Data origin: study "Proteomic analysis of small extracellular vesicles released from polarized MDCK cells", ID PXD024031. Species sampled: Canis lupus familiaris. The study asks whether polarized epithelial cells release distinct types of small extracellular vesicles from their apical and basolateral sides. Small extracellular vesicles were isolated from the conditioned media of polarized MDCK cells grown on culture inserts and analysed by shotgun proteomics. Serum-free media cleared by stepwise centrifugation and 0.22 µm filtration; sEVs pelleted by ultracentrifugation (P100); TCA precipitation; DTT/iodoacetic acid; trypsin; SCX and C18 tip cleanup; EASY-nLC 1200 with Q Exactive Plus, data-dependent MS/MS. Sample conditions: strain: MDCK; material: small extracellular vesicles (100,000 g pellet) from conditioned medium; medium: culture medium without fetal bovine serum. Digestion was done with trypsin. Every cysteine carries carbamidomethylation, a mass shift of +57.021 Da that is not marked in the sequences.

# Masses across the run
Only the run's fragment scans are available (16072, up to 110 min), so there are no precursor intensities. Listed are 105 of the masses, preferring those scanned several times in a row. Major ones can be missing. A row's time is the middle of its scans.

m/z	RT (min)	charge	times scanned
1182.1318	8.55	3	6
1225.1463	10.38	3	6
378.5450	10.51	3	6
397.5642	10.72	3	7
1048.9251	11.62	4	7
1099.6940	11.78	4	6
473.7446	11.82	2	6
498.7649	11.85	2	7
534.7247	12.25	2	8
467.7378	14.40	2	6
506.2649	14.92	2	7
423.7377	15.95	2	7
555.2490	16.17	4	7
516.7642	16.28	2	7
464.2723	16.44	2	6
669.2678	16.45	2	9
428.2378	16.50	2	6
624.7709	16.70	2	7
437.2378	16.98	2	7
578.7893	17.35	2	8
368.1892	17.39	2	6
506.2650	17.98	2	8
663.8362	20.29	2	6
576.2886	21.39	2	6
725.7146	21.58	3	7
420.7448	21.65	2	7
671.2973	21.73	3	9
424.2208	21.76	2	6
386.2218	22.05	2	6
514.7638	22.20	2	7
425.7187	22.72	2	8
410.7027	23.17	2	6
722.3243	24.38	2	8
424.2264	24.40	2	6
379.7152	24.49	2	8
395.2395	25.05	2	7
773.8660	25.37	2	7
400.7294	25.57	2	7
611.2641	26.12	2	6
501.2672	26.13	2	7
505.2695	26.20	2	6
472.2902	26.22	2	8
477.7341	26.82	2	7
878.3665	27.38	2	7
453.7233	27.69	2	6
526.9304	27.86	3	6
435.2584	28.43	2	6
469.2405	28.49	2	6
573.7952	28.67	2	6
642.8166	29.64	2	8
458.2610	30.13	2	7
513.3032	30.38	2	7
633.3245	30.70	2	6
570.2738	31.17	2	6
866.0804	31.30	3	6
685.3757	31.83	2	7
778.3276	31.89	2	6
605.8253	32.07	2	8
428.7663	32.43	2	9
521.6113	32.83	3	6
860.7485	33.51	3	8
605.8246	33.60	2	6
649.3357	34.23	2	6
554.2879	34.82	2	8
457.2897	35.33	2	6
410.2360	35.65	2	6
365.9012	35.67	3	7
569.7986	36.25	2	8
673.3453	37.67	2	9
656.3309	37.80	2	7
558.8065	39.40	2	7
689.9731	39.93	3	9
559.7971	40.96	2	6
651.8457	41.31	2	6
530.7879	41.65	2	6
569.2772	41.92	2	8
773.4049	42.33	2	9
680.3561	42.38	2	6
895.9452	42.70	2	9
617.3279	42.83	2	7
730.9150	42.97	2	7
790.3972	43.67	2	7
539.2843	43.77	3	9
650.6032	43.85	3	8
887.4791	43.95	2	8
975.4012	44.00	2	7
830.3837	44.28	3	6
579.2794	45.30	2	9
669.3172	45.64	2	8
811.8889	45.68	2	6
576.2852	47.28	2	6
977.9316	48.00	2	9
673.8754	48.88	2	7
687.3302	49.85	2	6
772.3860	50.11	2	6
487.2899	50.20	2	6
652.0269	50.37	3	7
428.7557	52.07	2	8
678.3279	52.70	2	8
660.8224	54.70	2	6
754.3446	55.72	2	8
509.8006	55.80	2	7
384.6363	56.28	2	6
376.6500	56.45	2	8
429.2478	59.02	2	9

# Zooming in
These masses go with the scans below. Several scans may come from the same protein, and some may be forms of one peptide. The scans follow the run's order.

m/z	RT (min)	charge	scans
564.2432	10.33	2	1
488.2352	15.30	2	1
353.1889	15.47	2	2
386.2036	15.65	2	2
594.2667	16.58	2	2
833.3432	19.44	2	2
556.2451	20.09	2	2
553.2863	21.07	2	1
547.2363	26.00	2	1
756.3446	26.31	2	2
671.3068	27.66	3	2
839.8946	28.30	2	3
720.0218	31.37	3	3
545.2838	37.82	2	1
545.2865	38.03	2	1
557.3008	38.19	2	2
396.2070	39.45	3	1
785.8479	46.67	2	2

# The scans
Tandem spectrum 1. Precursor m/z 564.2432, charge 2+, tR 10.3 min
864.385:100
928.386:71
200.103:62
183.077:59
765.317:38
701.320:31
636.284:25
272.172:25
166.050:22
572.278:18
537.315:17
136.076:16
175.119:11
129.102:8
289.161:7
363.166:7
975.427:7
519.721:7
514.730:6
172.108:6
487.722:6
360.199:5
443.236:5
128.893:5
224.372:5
Top hit: AQYEEM[Oxidation]ANR
Certainty: 0.99
From: Keratin, type II cytoskeletal 7 (KRT86, A0A8I3PV96) (or a close relative)
Identified fragments: 175.119 (y_1) | 289.161 (y_2) | 360.199 (y_3) | 636.284 (y_5) | 765.317 (y_6) | 928.386 (y_7) | 200.103 (b_2) | 363.166 (b_3) | 443.236 (y_4-CH4SO) | 572.278 (y_5-CH4SO) | 701.320 (y_6-CH4SO) | 864.385 (y_7-CH4SO) | 519.721 (y_8-H2O 2+) | 183.077 (b_2-NH3) | 172.108 (a_2) | 136.076 (imm Y)

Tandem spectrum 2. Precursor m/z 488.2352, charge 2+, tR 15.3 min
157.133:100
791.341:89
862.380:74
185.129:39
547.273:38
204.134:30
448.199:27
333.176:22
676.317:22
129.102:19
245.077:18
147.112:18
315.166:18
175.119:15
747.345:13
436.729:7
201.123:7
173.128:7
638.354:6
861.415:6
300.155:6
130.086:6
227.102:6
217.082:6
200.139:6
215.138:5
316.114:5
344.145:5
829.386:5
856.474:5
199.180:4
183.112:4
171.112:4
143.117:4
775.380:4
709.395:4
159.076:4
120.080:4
Top hit: LADEVDEGK
Certainty: 0.99
From: Plexin-B2 (PLXNB2, A0A8C0SRY6)
Identified fragments: 147.112 (y_1) | 204.134 (y_2) | 333.176 (y_3) | 448.199 (y_4) | 547.273 (y_5) | 676.317 (y_6) | 791.341 (y_7) | 862.380 (y_8) | 185.129 (b_2) | 300.155 (b_3) | 129.102 (y_1-H2O) | 130.086 (y_1-NH3) | 315.166 (y_3-H2O) | 157.133 (a_2) | 217.082 (DE-CO internal) | 245.077 (DE internal) | 316.114 (ADE internal) | 344.145 (DEV internal)

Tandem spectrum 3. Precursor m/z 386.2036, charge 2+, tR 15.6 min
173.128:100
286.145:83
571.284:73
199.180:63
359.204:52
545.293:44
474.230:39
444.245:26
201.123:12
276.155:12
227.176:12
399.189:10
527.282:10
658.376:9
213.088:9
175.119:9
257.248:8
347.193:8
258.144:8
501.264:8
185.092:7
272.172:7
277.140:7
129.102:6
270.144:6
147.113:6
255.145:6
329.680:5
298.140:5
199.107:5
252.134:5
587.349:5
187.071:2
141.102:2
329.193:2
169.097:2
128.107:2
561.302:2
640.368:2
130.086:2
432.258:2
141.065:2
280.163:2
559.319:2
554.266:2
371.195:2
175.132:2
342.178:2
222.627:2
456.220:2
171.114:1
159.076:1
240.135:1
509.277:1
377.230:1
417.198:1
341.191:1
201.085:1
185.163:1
Top hit: SLPDSPR
Certainty: 0.95
From: CEA cell adhesion molecule 1 (CEACAM1, A0A8C0SSJ9)
Identified fragments: 175.119 (y_1) | 272.172 (y_2) | 359.204 (y_3) | 474.230 (y_4) | 571.284 (y_5) | 286.145 (y_5 2+) | 201.123 (b_2) | 255.145 (y_2-NH3) | 341.191 (y_3-H2O) | 342.178 (y_3-NH3) | 456.220 (y_4-H2O) | 277.140 (y_5-H2O 2+) | 280.163 (b_3-H2O) | 173.128 (a_2) | 185.092 (SP internal) | 213.088 (PD internal)
Looks chimeric with: LITPAEK [z=2] - 147.113 (y_1) | 227.176 (b_2) | 276.155 (y_2) | 347.193 (y_3) | 444.245 (y_4) | 545.293 (y_5) | 658.376 (y_6)

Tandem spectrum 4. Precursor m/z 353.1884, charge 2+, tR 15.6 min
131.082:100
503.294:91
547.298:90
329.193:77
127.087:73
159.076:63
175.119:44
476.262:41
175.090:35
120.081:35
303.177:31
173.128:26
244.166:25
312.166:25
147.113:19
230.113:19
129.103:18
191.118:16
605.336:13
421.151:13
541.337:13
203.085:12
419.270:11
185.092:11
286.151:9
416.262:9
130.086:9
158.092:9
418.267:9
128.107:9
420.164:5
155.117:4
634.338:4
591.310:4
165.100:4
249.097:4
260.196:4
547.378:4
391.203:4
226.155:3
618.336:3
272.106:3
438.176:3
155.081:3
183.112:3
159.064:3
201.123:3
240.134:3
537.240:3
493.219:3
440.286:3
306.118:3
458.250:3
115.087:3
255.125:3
Top hit: SAAFPGR
Certainty: 0.95
From: Keratin, type II cytoskeletal 7 (KRT86, A0A8I3PV96) (or a close relative)
Identified fragments: 175.119 (y_1) | 329.193 (y_3) | 476.262 (y_4) | 547.298 (y_5) | 618.336 (y_6) | 159.076 (b_2) | 230.113 (b_3) | 158.092 (y_1-NH3) | 312.166 (y_3-NH3) | 458.250 (y_4-H2O) | 131.082 (a_2) | 127.087 (PG-CO internal) | 155.081 (PG internal) | 120.081 (imm F)

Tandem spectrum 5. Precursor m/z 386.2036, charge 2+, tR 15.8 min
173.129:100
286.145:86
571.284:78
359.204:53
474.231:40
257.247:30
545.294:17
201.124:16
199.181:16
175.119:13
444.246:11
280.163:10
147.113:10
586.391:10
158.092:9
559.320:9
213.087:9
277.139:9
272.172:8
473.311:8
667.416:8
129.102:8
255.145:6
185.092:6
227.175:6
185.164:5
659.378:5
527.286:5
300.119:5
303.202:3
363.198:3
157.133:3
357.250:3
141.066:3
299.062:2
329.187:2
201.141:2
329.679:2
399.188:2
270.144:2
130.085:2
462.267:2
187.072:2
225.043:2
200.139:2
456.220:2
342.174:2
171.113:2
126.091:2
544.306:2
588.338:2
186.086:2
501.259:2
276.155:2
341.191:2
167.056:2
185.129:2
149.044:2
The same precursor as scan 3 and at about the same time. The peaks in common include scan 3's b_2, y_1, y_2, y_3, y_4, y_5 and y_5 2+.
Top hit: SLPDSPR
Certainty: 0.95
From: CEA cell adhesion molecule 1 (CEACAM1, A0A8C0SSJ9)
Identified fragments: 175.119 (y_1) | 272.172 (y_2) | 359.204 (y_3) | 474.231 (y_4) | 571.284 (y_5) | 286.145 (y_5 2+) | 201.124 (b_2) | 158.092 (y_1-NH3) | 255.145 (y_2-NH3) | 341.191 (y_3-H2O) | 342.174 (y_3-NH3) | 456.220 (y_4-H2O) | 277.139 (y_5-H2O 2+) | 280.163 (b_3-H2O) | 173.129 (a_2) | 185.092 (SP internal) | 213.087 (PD internal) | 300.119 (PDS internal)

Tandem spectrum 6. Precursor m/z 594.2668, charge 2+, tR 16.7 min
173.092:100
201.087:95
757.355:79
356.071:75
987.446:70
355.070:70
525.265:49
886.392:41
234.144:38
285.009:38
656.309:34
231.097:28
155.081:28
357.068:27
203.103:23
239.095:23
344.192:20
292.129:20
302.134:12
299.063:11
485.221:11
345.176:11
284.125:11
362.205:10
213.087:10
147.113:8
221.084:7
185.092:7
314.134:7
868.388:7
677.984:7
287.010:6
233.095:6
Top hit: AETETMYQSK
Certainty: 0.99
From: Keratin, type II cytoskeletal 7 (KRT86, A0A8I3PV96) (or a close relative)
Identified fragments: 147.113 (y_1) | 234.144 (y_2) | 362.205 (y_3) | 525.265 (y_4) | 656.309 (y_5) | 757.355 (y_6) | 886.392 (y_7) | 987.446 (y_8) | 201.087 (b_2) | 302.134 (b_3) | 344.192 (y_3-H2O) | 345.176 (y_3-NH3) | 868.388 (y_7-H2O) | 485.221 (y_8-H2O 2+) | 284.125 (b_3-H2O) | 173.092 (a_2) | 203.103 (ET-CO internal) | 213.087 (ET-H2O internal) | 231.097 (ET internal) | 233.095 (TM internal) | 292.129 (YQ internal)

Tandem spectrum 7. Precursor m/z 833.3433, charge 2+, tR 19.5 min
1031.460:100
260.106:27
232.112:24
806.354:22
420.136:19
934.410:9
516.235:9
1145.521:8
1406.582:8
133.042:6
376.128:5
Top hit: CVCTNPGASGPTCER
Certainty: 0.90
From: Integrin beta (ITGB6, A0A8C0NCE4)
Identified fragments: 806.354 (y_7) | 934.410 (y_9) | 1031.460 (y_10) | 516.235 (y_10 2+) | 1145.521 (y_11) | 1406.582 (y_13) | 260.106 (b_2) | 420.136 (b_3) | 133.042 (a_1) | 232.112 (a_2) | 376.128 (CTN internal)

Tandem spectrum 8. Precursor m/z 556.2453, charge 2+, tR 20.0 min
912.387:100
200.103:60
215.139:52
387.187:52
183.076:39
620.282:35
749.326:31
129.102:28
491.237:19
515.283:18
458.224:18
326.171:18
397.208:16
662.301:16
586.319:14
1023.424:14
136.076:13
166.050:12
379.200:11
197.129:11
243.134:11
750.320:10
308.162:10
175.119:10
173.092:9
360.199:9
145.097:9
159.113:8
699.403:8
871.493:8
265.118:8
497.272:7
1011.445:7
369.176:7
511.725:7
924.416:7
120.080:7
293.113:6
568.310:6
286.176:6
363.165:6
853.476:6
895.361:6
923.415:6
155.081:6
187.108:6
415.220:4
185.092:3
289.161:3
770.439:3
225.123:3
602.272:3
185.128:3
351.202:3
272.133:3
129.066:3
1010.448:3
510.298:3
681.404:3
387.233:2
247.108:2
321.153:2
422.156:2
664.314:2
Compared with scan 1, the neutral mass is about 16.00 Da lighter. Recurring here: that scan's b_2, b_3, y_1, y_2 and y_3. Moved by the same mass: scan 1's y_5 to 620.282, y_6 to 749.326, y_7 to 912.387.
Top hit: AQYEEMANR
Certainty: 0.99
From: Keratin, type II cytoskeletal 7 (KRT86, A0A8I3PV96) (or a close relative)
Identified fragments: 175.119 (y_1) | 289.161 (y_2) | 360.199 (y_3) | 491.237 (y_4) | 620.282 (y_5) | 749.326 (y_6) | 912.387 (y_7) | 200.103 (b_2) | 363.165 (b_3) | 272.133 (y_2-NH3) | 602.272 (y_5-H2O) | 895.361 (y_7-NH3) | 1023.424 (y_8-NH3) | 511.725 (y_8-H2O 2+) | 183.076 (b_2-NH3) | 265.118 (YE-CO internal) | 293.113 (YE internal) | 422.156 (YEE internal) | 136.076 (imm Y)

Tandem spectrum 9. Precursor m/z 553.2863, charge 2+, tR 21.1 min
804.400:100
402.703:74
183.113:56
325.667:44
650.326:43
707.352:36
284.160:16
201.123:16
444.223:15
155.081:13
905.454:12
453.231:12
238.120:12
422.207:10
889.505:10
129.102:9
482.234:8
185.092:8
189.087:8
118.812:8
Top hit: VTTPGPAYSGR
Certainty: 0.99
From: CEA cell adhesion molecule 1 (CEACAM1, A0A8C0SSJ9)
Identified fragments: 482.234 (y_4) | 650.326 (y_6) | 325.667 (y_6 2+) | 707.352 (y_7) | 804.400 (y_8) | 402.703 (y_8 2+) | 905.454 (y_9) | 453.231 (y_9 2+) | 201.123 (b_2) | 444.223 (y_9-H2O 2+) | 183.113 (b_2-H2O) | 284.160 (b_3-H2O) | 155.081 (PG internal)

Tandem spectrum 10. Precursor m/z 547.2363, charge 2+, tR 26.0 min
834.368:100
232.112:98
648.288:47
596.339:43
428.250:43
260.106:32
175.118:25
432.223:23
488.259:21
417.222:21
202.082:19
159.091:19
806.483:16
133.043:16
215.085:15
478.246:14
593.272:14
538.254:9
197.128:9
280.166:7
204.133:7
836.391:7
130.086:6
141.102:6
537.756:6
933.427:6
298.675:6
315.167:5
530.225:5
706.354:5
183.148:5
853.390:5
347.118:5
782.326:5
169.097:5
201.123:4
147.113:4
Top hit: CVWCAGQGR
Certainty: 0.99
From: Plexin-B2 (PLXNB2, A0A8C0SRY6)
Identified fragments: 175.118 (y_1) | 417.222 (y_4) | 488.259 (y_5) | 648.288 (y_6) | 834.368 (y_7) | 933.427 (y_8) | 260.106 (b_2) | 133.043 (a_1) | 232.112 (a_2) | 347.118 (WC internal) | 159.091 (imm W)

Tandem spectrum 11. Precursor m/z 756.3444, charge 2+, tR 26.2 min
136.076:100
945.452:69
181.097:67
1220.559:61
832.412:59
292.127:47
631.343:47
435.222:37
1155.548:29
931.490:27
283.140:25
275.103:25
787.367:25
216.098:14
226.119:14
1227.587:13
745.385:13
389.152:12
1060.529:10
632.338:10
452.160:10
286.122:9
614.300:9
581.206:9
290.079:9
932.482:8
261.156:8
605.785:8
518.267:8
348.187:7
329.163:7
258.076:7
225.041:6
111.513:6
Top hit: YQCEVSNPVSSNK
Certainty: 0.99
From: CEA cell adhesion molecule 1 (CEACAM1, A0A8C0SSJ9)
Identified fragments: 261.156 (y_2) | 348.187 (y_3) | 435.222 (y_4) | 631.343 (y_6) | 745.385 (y_7) | 832.412 (y_8) | 931.490 (y_9) | 1060.529 (y_10) | 1220.559 (y_11) | 292.127 (b_2) | 452.160 (b_3) | 581.206 (b_4) | 275.103 (b_2-NH3) | 290.079 (CE internal) | 389.152 (CEV internal) | 136.076 (imm Y)

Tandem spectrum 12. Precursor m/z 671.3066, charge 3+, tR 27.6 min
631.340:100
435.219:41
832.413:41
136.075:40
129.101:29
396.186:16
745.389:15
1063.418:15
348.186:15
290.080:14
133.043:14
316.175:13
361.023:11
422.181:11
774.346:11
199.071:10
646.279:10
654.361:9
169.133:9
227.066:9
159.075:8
Compared with scan 11, this peptide measures about 500.22 Da heavier. Recurring here: scan 11's y_3, y_4, y_6, y_7 and y_8.
Top hit: EDAGKYQCEVSNPVSSNK
Certainty: 0.90
From: CEA cell adhesion molecule 1 (CEACAM1, A0A8C0SSJ9)
Identified fragments: 348.186 (y_3) | 435.219 (y_4) | 631.340 (y_6) | 316.175 (y_6 2+) | 745.389 (y_7) | 832.413 (y_8) | 129.101 (y_1-H2O) | 227.066 (b_2-H2O) | 646.279 (b_6-H2O) | 774.346 (b_7-H2O) | 1063.418 (b_9-H2O) | 290.080 (CE internal) | 133.043 (imm C(cam)) | 136.075 (imm Y)

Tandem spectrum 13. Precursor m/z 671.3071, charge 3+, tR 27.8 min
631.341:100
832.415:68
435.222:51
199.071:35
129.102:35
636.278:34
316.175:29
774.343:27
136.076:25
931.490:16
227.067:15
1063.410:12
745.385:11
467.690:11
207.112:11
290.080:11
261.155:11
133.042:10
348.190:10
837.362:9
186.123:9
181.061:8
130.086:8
The same precursor as scan 12 and at about the same time. Recurring here: that scan's y_3, y_4, y_6, y_6 2+, y_7 and y_8.
Top hit: EDAGKYQCEVSNPVSSNK
Certainty: 0.90
From: CEA cell adhesion molecule 1 (CEACAM1, A0A8C0SSJ9)
Identified fragments: 261.155 (y_2) | 348.190 (y_3) | 435.222 (y_4) | 631.341 (y_6) | 316.175 (y_6 2+) | 745.385 (y_7) | 832.415 (y_8) | 931.490 (y_9) | 129.102 (y_1-H2O) | 130.086 (y_1-NH3) | 227.067 (b_2-H2O) | 774.343 (b_7-H2O) | 467.690 (b_8-H2O 2+) | 1063.410 (b_9-H2O) | 186.123 (GK internal) | 290.080 (CE internal) | 133.042 (imm C(cam)) | 136.076 (imm Y)

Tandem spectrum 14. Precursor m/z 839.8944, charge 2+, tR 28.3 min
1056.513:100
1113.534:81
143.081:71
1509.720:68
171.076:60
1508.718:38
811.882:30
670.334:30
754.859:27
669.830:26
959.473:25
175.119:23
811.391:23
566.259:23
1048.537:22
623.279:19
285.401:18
Top hit: unidentified

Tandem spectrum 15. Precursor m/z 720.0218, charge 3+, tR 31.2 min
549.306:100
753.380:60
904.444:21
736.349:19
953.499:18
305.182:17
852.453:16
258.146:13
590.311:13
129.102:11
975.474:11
Top hit: KSTSASSSPAATETVYSEVQK
Certainty: 0.90
From: CEA cell adhesion molecule 1 (CEACAM1, A0A8C0SSJ9)
Identified fragments: 590.311 (y_5) | 753.380 (y_6) | 852.453 (y_7) | 953.499 (y_8) | 736.349 (b_8) | 904.444 (b_10) | 975.474 (b_11) | 129.102 (y_1-H2O) | 258.146 (y_2-NH3)

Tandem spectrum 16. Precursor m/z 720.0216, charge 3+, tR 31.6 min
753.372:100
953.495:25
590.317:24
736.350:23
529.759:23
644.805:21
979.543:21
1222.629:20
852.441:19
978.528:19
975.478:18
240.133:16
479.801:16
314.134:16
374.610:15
Same precursor as scan 15 and at about the same time. Shared peaks include that scan's b_8, b_11, y_5, y_6, y_7 and y_8.
Top hit: KSTSASSSPAATETVYSEVQK
Certainty: 0.90
From: CEA cell adhesion molecule 1 (CEACAM1, A0A8C0SSJ9)
Identified fragments: 590.317 (y_5) | 753.372 (y_6) | 852.441 (y_7) | 953.495 (y_8) | 736.350 (b_8) | 975.478 (b_11) | 529.759 (b_12-H2O 2+) | 644.805 (b_14-H2O 2+) | 240.133 (PAA internal)

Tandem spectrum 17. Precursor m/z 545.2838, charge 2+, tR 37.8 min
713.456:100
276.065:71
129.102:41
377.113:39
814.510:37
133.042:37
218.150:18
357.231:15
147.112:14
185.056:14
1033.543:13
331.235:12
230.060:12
Top hit: CDTPATLLAK
Certainty: 0.99
From: Integrin beta (ITGB6, A0A8C0NCE4)
Identified fragments: 147.112 (y_1) | 218.150 (y_2) | 331.235 (y_3) | 713.456 (y_7) | 357.231 (y_7 2+) | 814.510 (y_8) | 276.065 (b_2) | 377.113 (b_3) | 129.102 (y_1-H2O) | 133.042 (a_1)

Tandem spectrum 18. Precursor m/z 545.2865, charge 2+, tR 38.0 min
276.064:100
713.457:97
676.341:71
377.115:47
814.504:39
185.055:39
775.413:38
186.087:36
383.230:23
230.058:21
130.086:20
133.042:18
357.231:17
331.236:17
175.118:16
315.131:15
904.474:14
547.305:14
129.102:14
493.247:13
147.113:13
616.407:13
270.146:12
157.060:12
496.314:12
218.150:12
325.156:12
The same precursor as scan 17 and at about the same time. Recurring here: scan 17's b_2, b_3, y_1, y_2, y_3, y_7, y_7 2+ and y_8.
Top hit: CDTPATLLAK
Certainty: 0.99
From: Integrin beta (ITGB6, A0A8C0NCE4)
Identified fragments: 147.113 (y_1) | 218.150 (y_2) | 331.236 (y_3) | 616.407 (y_6) | 713.457 (y_7) | 357.231 (y_7 2+) | 814.504 (y_8) | 276.064 (b_2) | 377.115 (b_3) | 129.102 (y_1-H2O) | 130.086 (y_1-NH3) | 133.042 (a_1) | 270.146 (TPA internal) | 383.230 (PATL internal) | 496.314 (PATLL internal)

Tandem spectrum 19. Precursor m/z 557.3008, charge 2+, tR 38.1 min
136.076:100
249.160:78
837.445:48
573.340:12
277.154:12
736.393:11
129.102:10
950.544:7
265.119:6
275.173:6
Top hit: YLTYLNAQK
Certainty: 0.99
From: Choline transporter-like protein 2 (SLC44A2, A0A8P0PBM1)
Identified fragments: 275.173 (y_2) | 573.340 (y_5) | 736.393 (y_6) | 837.445 (y_7) | 950.544 (y_8) | 277.154 (b_2) | 129.102 (y_1-H2O) | 249.160 (a_2) | 265.119 (TY internal) | 136.076 (imm Y)

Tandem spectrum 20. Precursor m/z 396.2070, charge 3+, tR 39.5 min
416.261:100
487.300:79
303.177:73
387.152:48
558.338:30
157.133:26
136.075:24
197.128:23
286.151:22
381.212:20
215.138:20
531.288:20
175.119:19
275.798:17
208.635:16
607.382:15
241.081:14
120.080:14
Top hit: QEELEAALQR
Certainty: 0.99
From: Keratin, type II cytoskeletal 7 (KRT86, A0A8I3PV96) (or a close relative)
Identified fragments: 175.119 (y_1) | 303.177 (y_2) | 416.261 (y_3) | 208.635 (y_3 2+) | 487.300 (y_4) | 558.338 (y_5) | 387.152 (b_3) | 286.151 (y_2-NH3) | 241.081 (b_2-NH3)

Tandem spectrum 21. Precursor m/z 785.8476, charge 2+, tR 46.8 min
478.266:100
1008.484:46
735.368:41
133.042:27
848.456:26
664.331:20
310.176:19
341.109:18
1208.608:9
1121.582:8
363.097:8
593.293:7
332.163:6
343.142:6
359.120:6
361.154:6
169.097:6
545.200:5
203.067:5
Top hit: SDCSLCLAADPAYK
Certainty: 0.99
From: Plexin-B2 (PLXNB2, A0A8C0SRY6)
Identified fragments: 310.176 (y_2) | 478.266 (y_4) | 593.293 (y_5) | 664.331 (y_6) | 735.368 (y_7) | 848.456 (y_8) | 1008.484 (y_9) | 1208.608 (y_11) | 203.067 (b_2) | 363.097 (b_3) | 545.200 (b_5-H2O) | 169.097 (PA internal) | 332.163 (PAY internal) | 343.142 (CSL-H2O internal) | 361.154 (CSL internal) | 133.042 (imm C(cam))

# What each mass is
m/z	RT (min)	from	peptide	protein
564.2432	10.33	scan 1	AQYEEM[Oxidation]ANR	KRT86 (or a close relative)
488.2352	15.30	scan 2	LADEVDEGK	PLXNB2
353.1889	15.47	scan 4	SAAFPGR	KRT86 (or a close relative)
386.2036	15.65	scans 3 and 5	SLPDSPR	CEACAM1
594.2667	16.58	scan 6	AETETMYQSK	KRT86 (or a close relative)
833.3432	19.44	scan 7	CVCTNPGASGPTCER	ITGB6
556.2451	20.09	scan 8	AQYEEMANR	KRT86 (or a close relative)
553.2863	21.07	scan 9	VTTPGPAYSGR	CEACAM1
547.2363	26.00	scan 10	CVWCAGQGR	PLXNB2
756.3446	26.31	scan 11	YQCEVSNPVSSNK	CEACAM1
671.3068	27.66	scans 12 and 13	EDAGKYQCEVSNPVSSNK	CEACAM1
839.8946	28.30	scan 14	unknown	-
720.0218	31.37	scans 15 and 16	KSTSASSSPAATETVYSEVQK	CEACAM1
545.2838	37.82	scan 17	CDTPATLLAK	ITGB6
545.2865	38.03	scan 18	CDTPATLLAK	ITGB6
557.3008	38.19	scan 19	YLTYLNAQK	SLC44A2
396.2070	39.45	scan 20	QEELEAALQR	KRT86 (or a close relative)
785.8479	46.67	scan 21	SDCSLCLAADPAYK	PLXNB2

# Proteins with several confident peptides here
- Scans 1, 4, 6, 8 and 20: 4 peptides of Keratin, type II cytoskeletal 7 (KRT86, A0A8I3PV96). These scans cover residues 14-20, 266-274, 277-286 and 354-363 of its 558 residues.
- Scans 2, 10 and 21: 3 peptides of Plexin-B2 (PLXNB2, A0A8C0SRY6). These scans cover residues 878-900 and 1708-1716 of its 1952 residues.
- Scans 3, 5, 9, 11, 12, 13, 15 and 16: 5 peptides of CEA cell adhesion molecule 1 (CEACAM1, A0A8C0SSJ9). These scans cover residues 88-98, 184-190, 385-402 and 500-520 of its 521 residues.
- Scans 7, 17 and 18: 2 peptides of Integrin beta (ITGB6, A0A8C0NCE4). These scans cover residues 79-88 and 694-708 of its 880 residues.